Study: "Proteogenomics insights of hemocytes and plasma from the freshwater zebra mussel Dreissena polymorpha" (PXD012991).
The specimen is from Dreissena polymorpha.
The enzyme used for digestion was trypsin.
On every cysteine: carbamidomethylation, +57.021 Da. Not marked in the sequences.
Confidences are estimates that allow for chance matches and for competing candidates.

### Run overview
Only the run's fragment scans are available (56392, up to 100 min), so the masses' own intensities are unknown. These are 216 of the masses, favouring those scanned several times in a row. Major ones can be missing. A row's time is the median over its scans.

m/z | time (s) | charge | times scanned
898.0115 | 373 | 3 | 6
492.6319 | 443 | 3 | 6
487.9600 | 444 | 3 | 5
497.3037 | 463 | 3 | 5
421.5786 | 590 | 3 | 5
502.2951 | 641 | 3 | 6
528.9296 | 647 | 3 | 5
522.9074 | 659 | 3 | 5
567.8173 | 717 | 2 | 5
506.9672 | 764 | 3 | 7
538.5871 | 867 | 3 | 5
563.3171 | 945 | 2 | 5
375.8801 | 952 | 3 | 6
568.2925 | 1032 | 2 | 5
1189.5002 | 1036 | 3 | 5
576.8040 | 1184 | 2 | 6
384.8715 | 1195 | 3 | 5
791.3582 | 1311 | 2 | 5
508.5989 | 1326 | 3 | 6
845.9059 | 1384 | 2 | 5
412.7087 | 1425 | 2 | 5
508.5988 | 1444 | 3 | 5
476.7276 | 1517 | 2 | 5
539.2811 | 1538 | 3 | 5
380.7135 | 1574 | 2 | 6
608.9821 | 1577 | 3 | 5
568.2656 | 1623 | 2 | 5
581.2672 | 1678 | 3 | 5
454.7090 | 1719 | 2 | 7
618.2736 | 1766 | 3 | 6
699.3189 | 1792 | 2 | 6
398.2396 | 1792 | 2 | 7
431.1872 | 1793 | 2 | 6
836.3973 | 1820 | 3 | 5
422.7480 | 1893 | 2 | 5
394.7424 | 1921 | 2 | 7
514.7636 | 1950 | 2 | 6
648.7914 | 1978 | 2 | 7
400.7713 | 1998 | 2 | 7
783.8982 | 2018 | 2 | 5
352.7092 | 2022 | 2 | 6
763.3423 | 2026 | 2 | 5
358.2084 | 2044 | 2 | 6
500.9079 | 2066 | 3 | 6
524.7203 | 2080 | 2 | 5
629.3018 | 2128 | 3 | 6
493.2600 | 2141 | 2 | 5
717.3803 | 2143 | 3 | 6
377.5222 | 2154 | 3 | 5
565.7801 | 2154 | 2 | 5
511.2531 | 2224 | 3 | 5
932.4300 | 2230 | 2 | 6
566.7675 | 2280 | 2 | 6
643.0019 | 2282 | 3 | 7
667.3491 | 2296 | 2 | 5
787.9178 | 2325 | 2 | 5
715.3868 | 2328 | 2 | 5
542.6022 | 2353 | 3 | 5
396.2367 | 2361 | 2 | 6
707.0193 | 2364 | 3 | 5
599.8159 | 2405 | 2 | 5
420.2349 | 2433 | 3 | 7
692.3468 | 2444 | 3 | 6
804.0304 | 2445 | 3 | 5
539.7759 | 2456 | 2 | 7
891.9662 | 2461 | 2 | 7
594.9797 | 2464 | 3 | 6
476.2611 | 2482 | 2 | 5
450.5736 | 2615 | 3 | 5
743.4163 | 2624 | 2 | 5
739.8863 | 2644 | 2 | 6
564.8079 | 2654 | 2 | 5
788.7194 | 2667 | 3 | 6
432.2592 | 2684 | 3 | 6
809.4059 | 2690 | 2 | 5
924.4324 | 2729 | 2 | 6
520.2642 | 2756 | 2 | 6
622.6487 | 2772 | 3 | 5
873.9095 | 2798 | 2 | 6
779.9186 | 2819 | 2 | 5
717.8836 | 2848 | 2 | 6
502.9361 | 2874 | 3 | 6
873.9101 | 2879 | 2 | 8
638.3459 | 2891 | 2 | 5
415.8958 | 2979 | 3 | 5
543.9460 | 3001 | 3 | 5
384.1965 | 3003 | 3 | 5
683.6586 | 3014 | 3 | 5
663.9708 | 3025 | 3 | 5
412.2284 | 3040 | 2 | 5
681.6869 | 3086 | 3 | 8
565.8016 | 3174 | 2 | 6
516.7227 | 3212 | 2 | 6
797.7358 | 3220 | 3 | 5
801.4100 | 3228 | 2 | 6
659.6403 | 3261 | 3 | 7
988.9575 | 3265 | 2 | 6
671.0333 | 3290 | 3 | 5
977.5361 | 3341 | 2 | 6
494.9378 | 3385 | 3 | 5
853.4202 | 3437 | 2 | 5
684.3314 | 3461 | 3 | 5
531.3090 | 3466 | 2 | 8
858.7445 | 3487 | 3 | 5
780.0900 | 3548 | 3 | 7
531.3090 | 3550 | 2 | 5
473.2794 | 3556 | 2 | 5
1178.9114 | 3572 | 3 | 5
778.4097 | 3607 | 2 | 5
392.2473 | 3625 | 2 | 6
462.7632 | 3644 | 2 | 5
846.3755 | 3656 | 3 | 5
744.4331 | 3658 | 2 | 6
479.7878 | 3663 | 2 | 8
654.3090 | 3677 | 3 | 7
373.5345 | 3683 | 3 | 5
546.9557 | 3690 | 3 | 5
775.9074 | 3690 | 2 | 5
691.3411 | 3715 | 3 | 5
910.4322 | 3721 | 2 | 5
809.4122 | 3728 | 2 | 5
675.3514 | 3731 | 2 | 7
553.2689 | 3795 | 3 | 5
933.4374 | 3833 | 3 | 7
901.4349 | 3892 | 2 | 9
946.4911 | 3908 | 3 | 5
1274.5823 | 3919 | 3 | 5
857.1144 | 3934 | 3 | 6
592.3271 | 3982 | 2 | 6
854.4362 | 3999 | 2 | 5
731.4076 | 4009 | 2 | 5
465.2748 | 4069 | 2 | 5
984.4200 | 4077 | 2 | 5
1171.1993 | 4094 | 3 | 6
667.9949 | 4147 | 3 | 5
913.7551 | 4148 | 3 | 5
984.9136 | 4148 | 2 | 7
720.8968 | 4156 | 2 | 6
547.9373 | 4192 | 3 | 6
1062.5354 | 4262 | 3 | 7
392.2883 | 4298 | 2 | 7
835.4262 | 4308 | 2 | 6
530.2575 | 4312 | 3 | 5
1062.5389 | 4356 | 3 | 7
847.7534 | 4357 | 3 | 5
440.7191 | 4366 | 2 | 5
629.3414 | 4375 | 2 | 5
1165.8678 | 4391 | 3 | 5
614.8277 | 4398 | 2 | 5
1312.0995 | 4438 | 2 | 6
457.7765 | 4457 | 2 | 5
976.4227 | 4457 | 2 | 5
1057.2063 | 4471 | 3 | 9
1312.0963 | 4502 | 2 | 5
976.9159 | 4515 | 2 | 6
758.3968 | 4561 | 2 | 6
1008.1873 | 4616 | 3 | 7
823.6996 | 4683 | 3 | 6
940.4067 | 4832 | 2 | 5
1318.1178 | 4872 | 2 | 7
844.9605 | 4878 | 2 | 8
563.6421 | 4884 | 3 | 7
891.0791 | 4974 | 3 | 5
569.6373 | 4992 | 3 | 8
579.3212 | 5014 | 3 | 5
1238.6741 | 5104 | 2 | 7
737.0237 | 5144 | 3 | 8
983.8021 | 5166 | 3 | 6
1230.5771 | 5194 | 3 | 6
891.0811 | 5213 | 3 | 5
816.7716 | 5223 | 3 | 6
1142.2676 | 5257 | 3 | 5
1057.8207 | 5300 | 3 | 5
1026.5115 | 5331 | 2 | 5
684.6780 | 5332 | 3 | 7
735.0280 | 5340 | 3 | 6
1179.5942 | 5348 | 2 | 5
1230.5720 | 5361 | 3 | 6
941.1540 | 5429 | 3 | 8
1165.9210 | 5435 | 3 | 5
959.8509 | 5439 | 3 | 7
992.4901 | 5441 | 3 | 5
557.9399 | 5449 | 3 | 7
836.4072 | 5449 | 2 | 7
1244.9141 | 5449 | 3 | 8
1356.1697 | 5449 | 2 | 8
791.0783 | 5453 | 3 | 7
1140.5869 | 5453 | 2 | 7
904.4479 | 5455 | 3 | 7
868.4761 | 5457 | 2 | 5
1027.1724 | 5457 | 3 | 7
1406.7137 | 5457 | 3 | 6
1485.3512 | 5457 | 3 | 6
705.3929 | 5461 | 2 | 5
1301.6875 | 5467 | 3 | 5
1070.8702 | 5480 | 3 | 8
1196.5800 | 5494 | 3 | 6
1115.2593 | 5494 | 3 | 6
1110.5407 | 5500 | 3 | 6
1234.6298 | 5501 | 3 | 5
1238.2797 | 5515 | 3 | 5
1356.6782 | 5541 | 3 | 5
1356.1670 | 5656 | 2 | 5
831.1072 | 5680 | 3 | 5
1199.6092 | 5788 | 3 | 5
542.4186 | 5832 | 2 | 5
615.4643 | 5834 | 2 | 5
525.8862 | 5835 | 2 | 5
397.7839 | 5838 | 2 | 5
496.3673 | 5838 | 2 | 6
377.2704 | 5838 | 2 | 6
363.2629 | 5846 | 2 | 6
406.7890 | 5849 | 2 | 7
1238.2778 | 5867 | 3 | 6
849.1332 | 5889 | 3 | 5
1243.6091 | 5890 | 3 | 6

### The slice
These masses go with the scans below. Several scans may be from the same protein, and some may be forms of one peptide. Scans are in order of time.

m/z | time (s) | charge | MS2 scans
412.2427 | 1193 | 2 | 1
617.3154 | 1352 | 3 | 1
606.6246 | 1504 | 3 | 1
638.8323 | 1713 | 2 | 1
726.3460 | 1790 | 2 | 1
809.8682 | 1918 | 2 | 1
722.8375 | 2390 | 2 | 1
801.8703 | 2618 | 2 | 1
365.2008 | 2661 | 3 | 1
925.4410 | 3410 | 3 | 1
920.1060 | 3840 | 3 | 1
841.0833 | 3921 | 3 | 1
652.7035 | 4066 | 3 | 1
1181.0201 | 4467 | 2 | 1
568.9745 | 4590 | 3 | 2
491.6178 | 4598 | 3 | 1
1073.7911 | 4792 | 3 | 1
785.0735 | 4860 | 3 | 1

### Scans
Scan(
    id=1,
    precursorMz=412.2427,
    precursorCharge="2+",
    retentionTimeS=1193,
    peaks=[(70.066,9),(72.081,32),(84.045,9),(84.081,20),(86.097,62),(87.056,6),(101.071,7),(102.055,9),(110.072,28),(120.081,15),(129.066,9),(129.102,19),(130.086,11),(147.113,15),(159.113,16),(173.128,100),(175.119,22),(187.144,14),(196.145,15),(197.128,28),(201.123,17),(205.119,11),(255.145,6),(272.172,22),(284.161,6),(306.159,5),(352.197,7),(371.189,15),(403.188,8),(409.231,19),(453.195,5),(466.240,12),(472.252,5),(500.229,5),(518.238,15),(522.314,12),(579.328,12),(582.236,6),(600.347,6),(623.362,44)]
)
Peak annotations: y1 +R 175.119, y2 +P 272.172, y3 +H 409.231, y4 +I 522.314, y5 +T 623.362, b2 +SI 201.123, y2-NH3 255.145, b3-H2O 284.161, a2 173.128, internal TIH 352.197, imm P 70.066, imm L/I 86.097, imm H 110.072
Candidate sequences:
1. SITIHPR [secure]
Protein: Peptidase S1 domain-containing protein (DPMN_016814, A0A9D4NFA6)

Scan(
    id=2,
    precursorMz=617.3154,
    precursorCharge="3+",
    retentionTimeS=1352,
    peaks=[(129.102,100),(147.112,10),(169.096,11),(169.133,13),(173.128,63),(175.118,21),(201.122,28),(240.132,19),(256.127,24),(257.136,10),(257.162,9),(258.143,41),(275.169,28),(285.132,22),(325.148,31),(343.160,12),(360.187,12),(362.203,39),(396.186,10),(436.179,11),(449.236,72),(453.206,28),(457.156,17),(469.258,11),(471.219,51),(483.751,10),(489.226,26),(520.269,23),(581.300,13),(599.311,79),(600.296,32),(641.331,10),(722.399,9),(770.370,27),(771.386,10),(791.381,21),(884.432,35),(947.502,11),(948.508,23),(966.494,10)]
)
Peak annotations: y1 +K 147.112, y2 +Q 275.169, y5 +TQH 641.331, y6 +E 770.370, y8 +PV 966.494, y8 2+ 483.751, b2 +TV 201.122, b8 884.432, y1-H2O 129.102, y2-NH3 258.143, a2 173.128, internal PDED 457.156
Candidate sequences:
1. TVVKPDEDPVETQHQK [probable]
Protein: DNA-directed RNA polymerase subunit beta (DPMN_167038, A0A9D4EY13)

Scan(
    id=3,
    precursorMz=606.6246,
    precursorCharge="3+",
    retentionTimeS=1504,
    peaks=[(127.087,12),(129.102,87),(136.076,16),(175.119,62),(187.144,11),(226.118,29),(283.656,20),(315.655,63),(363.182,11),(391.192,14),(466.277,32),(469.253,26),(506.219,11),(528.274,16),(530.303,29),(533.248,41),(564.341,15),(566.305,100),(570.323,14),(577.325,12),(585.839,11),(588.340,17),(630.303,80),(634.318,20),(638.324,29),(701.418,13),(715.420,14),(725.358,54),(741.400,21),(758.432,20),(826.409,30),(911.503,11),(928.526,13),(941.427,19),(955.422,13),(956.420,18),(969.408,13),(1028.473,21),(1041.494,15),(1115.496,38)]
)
Peak annotations: y1 +R 175.119, y5 533.248, y6 +P 630.303, y6 2+ 315.655, b5 528.274, b11 1041.494, y5-CH4SO 469.253, y6-CH4SO 566.305, y6-CH4SO 2+ 283.656, b3-H2O 2+ 127.087
Candidate sequences:
1. AKAEQPQSSGGFPGGM[Oxidation]PR [probable]
Protein: STI1 domain-containing protein (DPMN_115484, A0A9D4QSI4)

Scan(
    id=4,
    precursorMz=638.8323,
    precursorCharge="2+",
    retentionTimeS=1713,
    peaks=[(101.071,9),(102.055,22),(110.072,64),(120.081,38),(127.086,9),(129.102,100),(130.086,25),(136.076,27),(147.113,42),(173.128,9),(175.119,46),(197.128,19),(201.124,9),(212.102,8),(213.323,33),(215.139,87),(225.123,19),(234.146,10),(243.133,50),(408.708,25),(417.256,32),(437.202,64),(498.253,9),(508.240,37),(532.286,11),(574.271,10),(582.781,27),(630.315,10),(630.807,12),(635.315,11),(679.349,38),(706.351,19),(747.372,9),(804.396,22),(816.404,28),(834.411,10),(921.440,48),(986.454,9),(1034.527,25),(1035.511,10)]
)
Peak annotations: y1 +K 147.113, y2 +S 234.146, y4 +TY 498.253, y5 +H 635.315, y6 +A 706.351, y7 +Q 834.411, y8 +S 921.440, y9 +L 1034.527, b2 +EL 243.133, y1-H2O 129.102, y1-NH3 130.086, y7-H2O 816.404, y7-H2O 2+ 408.708, b2-H2O 225.123, a1 102.055, a2 215.139, precursor-NH3 2+ 630.315, internal LS-CO 173.128, internal LS 201.124, imm Q 101.071, imm H 110.072, imm Y 136.076
Candidate sequences:
1. ELLSQAHTYSK [secure]
Protein: G protein-coupled receptor kinase (DPMN_008200, A0A9D4MVN8)

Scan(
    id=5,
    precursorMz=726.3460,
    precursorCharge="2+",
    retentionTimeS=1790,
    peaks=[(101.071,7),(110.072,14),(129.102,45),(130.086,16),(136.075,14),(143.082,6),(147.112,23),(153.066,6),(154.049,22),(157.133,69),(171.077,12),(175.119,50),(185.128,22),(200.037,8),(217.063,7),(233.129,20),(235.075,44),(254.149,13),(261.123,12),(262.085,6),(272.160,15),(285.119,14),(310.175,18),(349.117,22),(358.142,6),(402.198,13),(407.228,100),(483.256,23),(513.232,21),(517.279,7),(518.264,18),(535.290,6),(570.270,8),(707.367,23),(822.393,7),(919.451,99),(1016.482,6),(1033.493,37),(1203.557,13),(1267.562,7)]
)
Peak annotations: y1 +K 147.112, y2 +Y 310.175, y3 +P 407.228, y4 +Q 535.290, y6 +TA 707.367, y7 +D 822.393, y8 +P 919.451, y9 +N 1033.493, y11 +SM[Oxidation] 1267.562, b2 +AI 185.128, b3 +S 272.160, y1-H2O 129.102, y1-NH3 130.086, y4-H2O 517.279, y4-NH3 518.264, y11-CH4SO 1203.557, b3-H2O 254.149, a2 157.133, internal SM[Oxidation]-H2O 217.063, internal PY-CO 233.129, internal SM[Oxidation] 235.075, internal PY 261.123, internal M[Oxidation]N 262.085, internal SM[Oxidation]N 349.117, internal PDTAQ 513.232, imm Q 101.071, imm Y 136.075
Candidate sequences:
1. AISM[Oxidation]NPDTAQPYK [secure]
Protein: STI1 domain-containing protein (DPMN_115484, A0A9D4QSI4)

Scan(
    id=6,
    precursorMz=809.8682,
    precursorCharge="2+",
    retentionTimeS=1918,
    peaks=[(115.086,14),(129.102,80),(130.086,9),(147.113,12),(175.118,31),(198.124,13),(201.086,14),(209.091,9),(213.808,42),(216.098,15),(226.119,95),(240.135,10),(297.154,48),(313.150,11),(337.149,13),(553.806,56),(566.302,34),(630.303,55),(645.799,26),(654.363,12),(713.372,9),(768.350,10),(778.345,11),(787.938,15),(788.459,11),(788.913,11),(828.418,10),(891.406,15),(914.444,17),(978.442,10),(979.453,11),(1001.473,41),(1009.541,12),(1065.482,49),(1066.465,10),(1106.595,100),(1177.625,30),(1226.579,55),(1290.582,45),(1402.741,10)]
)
Peak annotations: y1 +R 175.118, y6 630.303, y9 +GGF 891.406, y10 +S 978.442, y11 +S 1065.482, y13 +PQ 1290.582, y13 2+ 645.799, b2 +AE 201.086, y6-CH4SO 566.302, y7-CH4SO 713.372, y10-CH4SO 914.444, y11-CH4SO 1001.473, y10 M+1 979.453
Candidate sequences:
1. AEQPQSSGGFPGGM[Oxidation]PR [probable]
Protein: STI1 domain-containing protein (DPMN_115484, A0A9D4QSI4)
Another precursor seems to contribute: SQPQAPPSSQPLPQR (2+, m/z 809.42): b2 216.098, b3 313.150, y9 1009.541, y10 1106.595, y11 1177.625, y13 1402.741

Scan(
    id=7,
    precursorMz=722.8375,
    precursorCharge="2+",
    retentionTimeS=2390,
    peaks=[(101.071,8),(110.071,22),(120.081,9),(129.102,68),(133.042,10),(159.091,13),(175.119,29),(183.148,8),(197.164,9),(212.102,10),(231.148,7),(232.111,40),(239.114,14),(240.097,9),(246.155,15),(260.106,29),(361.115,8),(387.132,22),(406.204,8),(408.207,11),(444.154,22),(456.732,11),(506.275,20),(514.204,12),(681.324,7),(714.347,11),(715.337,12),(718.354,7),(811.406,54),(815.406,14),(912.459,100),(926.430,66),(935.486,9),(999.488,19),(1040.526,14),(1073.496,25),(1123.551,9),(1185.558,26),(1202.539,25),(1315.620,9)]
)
Peak annotations: y1 +R 175.119, y2 +A 246.155, y6 714.347, y7 +P 811.406, y7 2+ 406.204, y8 +T 912.459, y8 2+ 456.732, y9 +S 999.488, y10 +W 1185.558, b2 +CV 260.106, a1 133.042, a2 232.111, imm Q 101.071, imm W 159.091
Candidate sequences:
1. CVWSTPPQNEAR [secure]
Protein: YTH domain-containing protein (DPMN_064112, A0A9D4CBQ3)
Another precursor seems to contribute: QQM[Oxidation]GAPPPDSLMR (2+, m/z 722.34): y4 506.275, y6 718.354, y7 815.406, y10 1040.526, y12 1315.620

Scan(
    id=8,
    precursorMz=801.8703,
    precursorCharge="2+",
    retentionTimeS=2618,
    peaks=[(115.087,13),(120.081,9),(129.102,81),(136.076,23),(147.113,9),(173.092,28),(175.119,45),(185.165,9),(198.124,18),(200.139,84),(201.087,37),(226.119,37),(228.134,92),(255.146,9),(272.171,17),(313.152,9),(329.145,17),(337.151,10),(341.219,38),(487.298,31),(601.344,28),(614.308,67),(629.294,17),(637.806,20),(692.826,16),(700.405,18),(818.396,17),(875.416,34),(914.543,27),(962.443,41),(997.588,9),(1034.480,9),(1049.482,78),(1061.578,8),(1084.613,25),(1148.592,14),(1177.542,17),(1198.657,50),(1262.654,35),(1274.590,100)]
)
Relative to scan 6, this peptide measures about 16.00 Da lighter. Shared peaks include that scan's b2 and y1. Moved by the same mass: that scan's y6 to 614.308, y9 to 875.416, y10 to 962.443, y11 to 1049.482, y13 to 1274.590.
Peak annotations: y1 +R 175.119, y2 +P 272.171, y6 614.308, y8 +GF 818.396, y9 +G 875.416, y10 +S 962.443, y11 +S 1049.482, y12 +Q 1177.542, y13 +P 1274.590, y13 2+ 637.806, b2 +AE 201.087, b3 +Q 329.145, y2-NH3 255.146, y13-NH3 2+ 629.294, y14-H2O 2+ 692.826, a2 173.092, internal QP-CO 198.124, internal QP 226.119, internal PQS 313.152, imm F 120.081
Candidate sequences:
1. AEQPQSSGGFPGGMPR [secure]
Protein: STI1 domain-containing protein (DPMN_115484, A0A9D4QSI4)

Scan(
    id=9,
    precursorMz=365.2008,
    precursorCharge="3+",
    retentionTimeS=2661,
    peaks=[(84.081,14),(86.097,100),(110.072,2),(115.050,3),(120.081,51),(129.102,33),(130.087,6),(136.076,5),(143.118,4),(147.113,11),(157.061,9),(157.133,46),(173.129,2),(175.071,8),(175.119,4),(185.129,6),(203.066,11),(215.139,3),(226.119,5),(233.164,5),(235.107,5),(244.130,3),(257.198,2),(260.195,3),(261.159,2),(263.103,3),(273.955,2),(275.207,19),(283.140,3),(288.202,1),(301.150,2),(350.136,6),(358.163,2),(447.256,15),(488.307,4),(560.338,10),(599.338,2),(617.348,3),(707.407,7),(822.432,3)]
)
Peak annotations: y1 +K 147.113, y2 +K 275.207, y4 +GD 447.256, y5 +L 560.338, y6 +F 707.407, y7 +D 822.432, b2 +AI 185.129, y1-H2O 129.102, y1-NH3 130.087, y2-H2O 257.198, a2 157.133, internal SD-CO 175.071, internal SD 203.066, internal FL-CO 233.164, internal DF-CO 235.107, internal DK 244.130, internal FL 261.159, internal DF 263.103, internal GDK 301.150, internal SDF 350.136, imm K-NH3 84.081, imm L/I 86.097, imm F 120.081
Candidate sequences:
1. AISDFLGDKK [secure]
Protein: Uncharacterized protein (DPMN_072684, A0A9D4BXR6)

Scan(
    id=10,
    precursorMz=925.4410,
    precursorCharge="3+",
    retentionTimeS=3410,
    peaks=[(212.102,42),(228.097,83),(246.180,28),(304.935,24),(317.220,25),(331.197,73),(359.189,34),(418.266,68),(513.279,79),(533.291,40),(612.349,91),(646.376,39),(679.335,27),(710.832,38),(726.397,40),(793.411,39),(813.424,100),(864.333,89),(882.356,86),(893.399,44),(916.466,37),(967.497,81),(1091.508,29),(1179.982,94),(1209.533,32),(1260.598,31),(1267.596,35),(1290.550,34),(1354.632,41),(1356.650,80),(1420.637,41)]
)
Peak annotations: y2 +VK 246.180, y3 +A 317.220, y4 +T 418.266, y5 +D 533.291, y6 +L 646.376, y7 +M[Oxidation] 793.411, y12 2+ 710.832, b4 513.279, b5 +V 612.349, b6 +N 726.397, b7 +S 813.424, b9 +PG 967.497, y12-CH4SO 1356.650, internal PN 212.102
Candidate sequences:
1. YVIHVNSPGWNSPNCQQM[Oxidation]LDTAVK [secure]
Protein: Histone H2A (DPMN_026831, A0A9D4LTB6)

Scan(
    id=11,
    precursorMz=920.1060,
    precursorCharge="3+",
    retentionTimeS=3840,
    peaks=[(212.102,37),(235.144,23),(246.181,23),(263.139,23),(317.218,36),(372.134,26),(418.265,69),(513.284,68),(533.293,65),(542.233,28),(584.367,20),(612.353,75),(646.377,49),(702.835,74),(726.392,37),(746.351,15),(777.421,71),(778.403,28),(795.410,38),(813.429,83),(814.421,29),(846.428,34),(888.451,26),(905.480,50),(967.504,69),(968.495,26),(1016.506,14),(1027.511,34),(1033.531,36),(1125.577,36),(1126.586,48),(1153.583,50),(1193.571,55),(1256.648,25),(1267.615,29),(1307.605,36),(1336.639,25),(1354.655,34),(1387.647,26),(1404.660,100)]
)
Relative to scan 10, this peptide measures about 16.01 Da lighter. Recurring here: scan 10's b6, b7, b9, y2, y3, y4, y5 and y6. Moved by the same mass, divided by the ion's charge: scan 10's y7 to 777.421, y12 2+ to 702.835.
Peak annotations: y2 +VK 246.181, y3 +A 317.218, y4 +T 418.265, y5 +D 533.293, y6 +L 646.377, y7 +M 777.421, y8 +Q 905.480, y9 +Q 1033.531, y10 +C 1193.571, y11 +N 1307.605, y12 +P 1404.660, y12 2+ 702.835, y13 2+ +S 746.351, b2 +YV 263.139, b4 +IH 513.284, b5 +V 612.353, b6 +N 726.392, b7 +S 813.429, b9 +PG 967.504, b10 +W 1153.583, b11 +N 1267.615, b12 +S 1354.655, y8-NH3 888.451, y9-NH3 1016.506, y12-NH3 1387.647, b7-H2O 795.410, b12-H2O 1336.639, a2 235.144, internal PN 212.102, internal PNC 372.134, internal PGWNS 542.233
Candidate sequences:
1. YVIHVNSPGWNSPNCQQMLDTAVK [secure]
Protein: Histone H2A (DPMN_026831, A0A9D4LTB6)

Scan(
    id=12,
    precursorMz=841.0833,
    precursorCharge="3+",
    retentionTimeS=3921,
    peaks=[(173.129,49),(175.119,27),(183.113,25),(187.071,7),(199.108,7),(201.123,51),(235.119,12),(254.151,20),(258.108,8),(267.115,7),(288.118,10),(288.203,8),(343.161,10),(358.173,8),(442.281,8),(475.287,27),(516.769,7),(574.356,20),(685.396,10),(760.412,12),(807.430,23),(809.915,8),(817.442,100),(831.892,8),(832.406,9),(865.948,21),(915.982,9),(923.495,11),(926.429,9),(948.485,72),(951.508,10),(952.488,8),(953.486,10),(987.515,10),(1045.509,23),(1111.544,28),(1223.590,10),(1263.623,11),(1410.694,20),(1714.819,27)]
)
Peak annotations: y5 475.287, y6 +V 574.356, y8 +GE 760.412, y9 +G 817.442, y10 +M 948.485, y11 +Y 1111.544, y17 1714.819, y18 2+ +H 926.429, b2 +VT 201.123, b8 807.430, b13 1263.623, b14 +F 1410.694, y7-H2O 685.396, b2-H2O 183.113, b3-H2O 254.151, b10-H2O 987.515, a2 173.129, internal AD 187.071, internal PT 199.108, internal HP 235.119, internal ADA 258.108, internal TAD 288.118, internal PTGS 343.161
Candidate sequences:
1. VTADAIVHPTGSNFYMGGEVGSAIK [probable]
Protein: Histone H2A (DPMN_026831, A0A9D4LTB6)

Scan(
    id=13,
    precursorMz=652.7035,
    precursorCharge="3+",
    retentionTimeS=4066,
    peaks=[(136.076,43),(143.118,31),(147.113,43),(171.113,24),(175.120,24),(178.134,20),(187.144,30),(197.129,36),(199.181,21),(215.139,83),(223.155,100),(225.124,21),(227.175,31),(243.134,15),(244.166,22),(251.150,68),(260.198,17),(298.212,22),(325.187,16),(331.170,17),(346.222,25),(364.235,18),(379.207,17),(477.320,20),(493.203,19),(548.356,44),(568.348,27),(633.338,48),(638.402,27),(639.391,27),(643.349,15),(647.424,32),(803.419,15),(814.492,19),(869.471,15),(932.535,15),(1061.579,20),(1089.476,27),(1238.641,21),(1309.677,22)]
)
Peak annotations: y1 +K 147.113, y2 +L 260.198, y3 2+ +L 187.144, y5 +HQ 638.402, y10 1238.641, y11 +A 1309.677, b2 +HI 251.150, b3 +L 364.235, b4 +L 477.320, b5 +A 548.356, b6 +V 647.424, b3-H2O 346.222, b8-H2O 814.492, a2 223.155, internal AV-CO 143.118, internal AV 171.113, internal IL-CO 199.181, internal EL-CO 215.139, internal EL-H2O 225.124, internal IL 227.175, internal EL 243.134, internal LLA 298.212, internal LHQ 379.207
Candidate sequences:
1. HILLAVANDEELHQLLK [secure]
Protein: Histone H2A (DPMN_026831, A0A9D4LTB6)

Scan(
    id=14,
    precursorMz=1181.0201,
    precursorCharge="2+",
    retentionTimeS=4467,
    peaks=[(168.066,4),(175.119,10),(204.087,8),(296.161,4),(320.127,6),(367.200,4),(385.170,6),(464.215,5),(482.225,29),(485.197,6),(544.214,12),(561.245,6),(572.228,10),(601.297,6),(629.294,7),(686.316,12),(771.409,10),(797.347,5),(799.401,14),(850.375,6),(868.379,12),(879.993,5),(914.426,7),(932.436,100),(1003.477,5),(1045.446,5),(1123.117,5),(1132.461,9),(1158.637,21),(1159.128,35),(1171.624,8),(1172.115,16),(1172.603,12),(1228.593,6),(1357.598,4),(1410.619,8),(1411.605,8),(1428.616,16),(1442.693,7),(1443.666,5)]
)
Peak annotations: y9 932.436, y10 +A 1003.477, y12 +PQ 1228.593, b7 561.245, b13 1045.446, b14 +S 1132.461, b16 +PQ 1357.598, b17 +A 1428.616, y9-H2O 914.426, b7-NH3 544.214, b17-H2O 1410.619, b17-NH3 1411.605, internal PPT 296.161, internal DFG 320.127, internal APPT 367.200, internal PPTAD 482.225, internal PPTADF 629.294
Candidate sequences:
1. FGGGGANPGGSGESPQAPPTADFGID isolated at M+1 [uncertain]
Protein: STI1 domain-containing protein (DPMN_115484, A0A9D4QSI4), if the peptide is right

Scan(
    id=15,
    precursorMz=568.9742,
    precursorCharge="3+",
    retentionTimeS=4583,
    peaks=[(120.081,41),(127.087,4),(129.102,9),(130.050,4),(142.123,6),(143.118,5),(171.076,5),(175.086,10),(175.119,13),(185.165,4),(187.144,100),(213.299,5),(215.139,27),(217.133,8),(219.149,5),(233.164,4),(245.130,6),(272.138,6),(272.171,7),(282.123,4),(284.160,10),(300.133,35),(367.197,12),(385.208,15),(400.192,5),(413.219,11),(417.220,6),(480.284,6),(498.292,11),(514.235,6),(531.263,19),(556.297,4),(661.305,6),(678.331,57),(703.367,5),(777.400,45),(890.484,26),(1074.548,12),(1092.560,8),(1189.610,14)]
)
Peak annotations: none made
Candidate sequences: none found

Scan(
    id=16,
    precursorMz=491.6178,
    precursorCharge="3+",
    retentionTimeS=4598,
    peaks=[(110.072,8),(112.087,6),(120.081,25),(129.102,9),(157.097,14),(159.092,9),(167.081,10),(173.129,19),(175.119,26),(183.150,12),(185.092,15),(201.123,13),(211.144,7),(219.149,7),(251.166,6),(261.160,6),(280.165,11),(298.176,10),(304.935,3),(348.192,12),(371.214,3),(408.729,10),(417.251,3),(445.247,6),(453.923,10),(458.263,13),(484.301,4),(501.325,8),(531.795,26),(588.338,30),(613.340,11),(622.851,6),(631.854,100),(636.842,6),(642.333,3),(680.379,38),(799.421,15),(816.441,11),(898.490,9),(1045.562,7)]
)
Peak annotations: y1 +R 175.119, y4 +IGR 501.325, y4 2+ 251.166, y6 +WE 816.441, y6 2+ 408.729, y7 2+ +V 458.263, y8 2+ +F 531.795, y9 2+ +L 588.338, y10 2+ +S 631.854, y11 2+ +P 680.379, y11 3+ 453.923, b2 +LP 211.144, b3 +S 298.176, y3-NH3 371.214, y4-NH3 484.301, y5-NH3 613.340, y6-NH3 799.421, y7-NH3 898.490, y8-NH3 1045.562, y10-H2O 2+ 622.851, b3-H2O 280.165, a2 183.150, internal PS-CO 157.097, internal PS-H2O 167.081, internal SL-CO 173.129, internal PS 185.092, internal SL 201.123, internal LF 261.160, internal SLF 348.192, internal PSLF 445.247, imm R-NH3 112.087, imm F 120.081, imm W 159.092
Candidate sequences:
1. LPSLFVWEIGRR [secure]
Protein: Uncharacterized protein (DPMN_072684, A0A9D4BXR6)

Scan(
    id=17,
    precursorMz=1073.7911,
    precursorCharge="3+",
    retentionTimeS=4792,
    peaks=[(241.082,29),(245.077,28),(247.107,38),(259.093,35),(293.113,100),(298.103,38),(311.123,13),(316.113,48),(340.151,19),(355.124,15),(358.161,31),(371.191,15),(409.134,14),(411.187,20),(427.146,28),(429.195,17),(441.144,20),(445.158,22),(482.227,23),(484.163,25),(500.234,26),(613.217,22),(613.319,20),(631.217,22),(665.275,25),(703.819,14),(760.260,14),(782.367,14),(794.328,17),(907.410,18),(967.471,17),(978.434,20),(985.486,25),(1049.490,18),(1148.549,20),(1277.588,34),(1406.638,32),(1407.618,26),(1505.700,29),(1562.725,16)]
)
Peak annotations: y2 +EY 311.123, b2 +ED 245.077, b3 +L 358.161, b4 +A 429.195, b5 +A 500.234, b6 +L 613.319, b9 +EKD 985.486, b10 +Y 1148.549, b11 +E 1277.588, b12 +E 1406.638, b12 2+ 703.819, b13 +V 1505.700, b14 +G 1562.725, y2-H2O 293.113, b3-H2O 340.151, b4-H2O 411.187, b5-H2O 482.227, b9-H2O 967.471, internal EE-H2O 241.082, internal EE 259.093, internal EGE-H2O 298.103, internal EGE 316.113, internal DLAA 371.191, internal EGEE 445.158
Candidate sequences:
1. EDLAALEKDYEEVGVDSVEGEGEEEGEEY isolated at M+1 [probable]

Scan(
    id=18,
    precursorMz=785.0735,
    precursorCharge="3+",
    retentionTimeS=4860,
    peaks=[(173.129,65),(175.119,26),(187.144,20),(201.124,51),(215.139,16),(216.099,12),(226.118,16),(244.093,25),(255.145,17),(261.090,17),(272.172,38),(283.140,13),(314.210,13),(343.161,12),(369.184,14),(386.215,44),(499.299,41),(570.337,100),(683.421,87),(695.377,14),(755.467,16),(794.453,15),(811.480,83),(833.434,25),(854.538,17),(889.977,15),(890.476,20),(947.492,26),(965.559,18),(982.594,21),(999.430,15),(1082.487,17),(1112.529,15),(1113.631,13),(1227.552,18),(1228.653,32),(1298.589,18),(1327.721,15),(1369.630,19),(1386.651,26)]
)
Peak annotations: y1 +R 175.119, y11 2+ 695.377, y14 2+ +IFE 889.977, y15 2+ +D 947.492, b2 +TL 215.139, b7 833.434, a2 187.144, y14 2+ M+1 890.476
Candidate sequences:
1. TLDKDIFEPYLEEIRNSLR isolated at M+2 [probable]
Protein: G protein-coupled receptor kinase (DPMN_008200, A0A9D4MVN8)

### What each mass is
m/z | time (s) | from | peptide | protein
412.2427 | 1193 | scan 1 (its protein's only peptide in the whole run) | SITIHPR | Peptidase S1 domain-containing protein (A0A9D4NFA6) (rests on one peptide)
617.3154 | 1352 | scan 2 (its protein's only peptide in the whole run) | TVVKPDEDPVETQHQK | DNA-directed RNA polymerase subunit beta (A0A9D4EY13) (rests on one peptide)
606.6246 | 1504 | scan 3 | AKAEQPQSSGGFPGGM[Oxidation]PR | STI1 domain-containing protein (A0A9D4QSI4)
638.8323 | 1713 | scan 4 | ELLSQAHTYSK | G protein-coupled receptor kinase (A0A9D4MVN8)
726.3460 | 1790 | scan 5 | AISM[Oxidation]NPDTAQPYK | STI1 domain-containing protein (A0A9D4QSI4)
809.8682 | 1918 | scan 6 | AEQPQSSGGFPGGM[Oxidation]PR | STI1 domain-containing protein (A0A9D4QSI4)
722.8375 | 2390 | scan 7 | CVWSTPPQNEAR | YTH domain-containing protein (A0A9D4CBQ3)
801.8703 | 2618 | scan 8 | AEQPQSSGGFPGGMPR | STI1 domain-containing protein (A0A9D4QSI4)
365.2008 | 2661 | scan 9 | AISDFLGDKK | Uncharacterized protein (A0A9D4BXR6)
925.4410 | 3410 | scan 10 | YVIHVNSPGWNSPNCQQM[Oxidation]LDTAVK | Histone H2A (A0A9D4LTB6)
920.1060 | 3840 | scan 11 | YVIHVNSPGWNSPNCQQMLDTAVK | Histone H2A (A0A9D4LTB6)
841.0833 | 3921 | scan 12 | VTADAIVHPTGSNFYMGGEVGSAIK | Histone H2A (A0A9D4LTB6)
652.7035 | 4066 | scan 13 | HILLAVANDEELHQLLK | Histone H2A (A0A9D4LTB6)
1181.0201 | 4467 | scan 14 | FGGGGANPGGSGESPQAPPTADFGID isolated at M+1 (uncertain) | STI1 domain-containing protein (A0A9D4QSI4), if the peptide is right
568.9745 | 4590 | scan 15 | unlabelled | -
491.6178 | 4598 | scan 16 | LPSLFVWEIGRR | Uncharacterized protein (A0A9D4BXR6)
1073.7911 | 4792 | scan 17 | EDLAALEKDYEEVGVDSVEGEGEEEGEEY isolated at M+1 | -
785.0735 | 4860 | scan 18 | TLDKDIFEPYLEEIRNSLR isolated at M+2 | G protein-coupled receptor kinase (A0A9D4MVN8)

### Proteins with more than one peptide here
- Scans 3, 5, 6 and 8: 3 peptides of STI1 domain-containing protein (DPMN_115484, A0A9D4QSI4). These scans cover residues 26-38 and 116-133 of its 246 residues. Scan 14 may belong here too.
- Scans 4 and 18: 2 peptides of G protein-coupled receptor kinase (DPMN_008200, A0A9D4MVN8). These scans cover residues 52-62 and 80-98 of its 350 residues.
- Scans 9 and 16: 2 peptides of Uncharacterized protein (DPMN_072684, A0A9D4BXR6). These scans cover residues 150-161 and 189-198 of its 269 residues.
- Scans 10, 11, 12 and 13: 3 peptides of Histone H2A (DPMN_026831, A0A9D4LTB6). These scans cover residues 80-96, 209-233 and 271-294 of its 370 residues.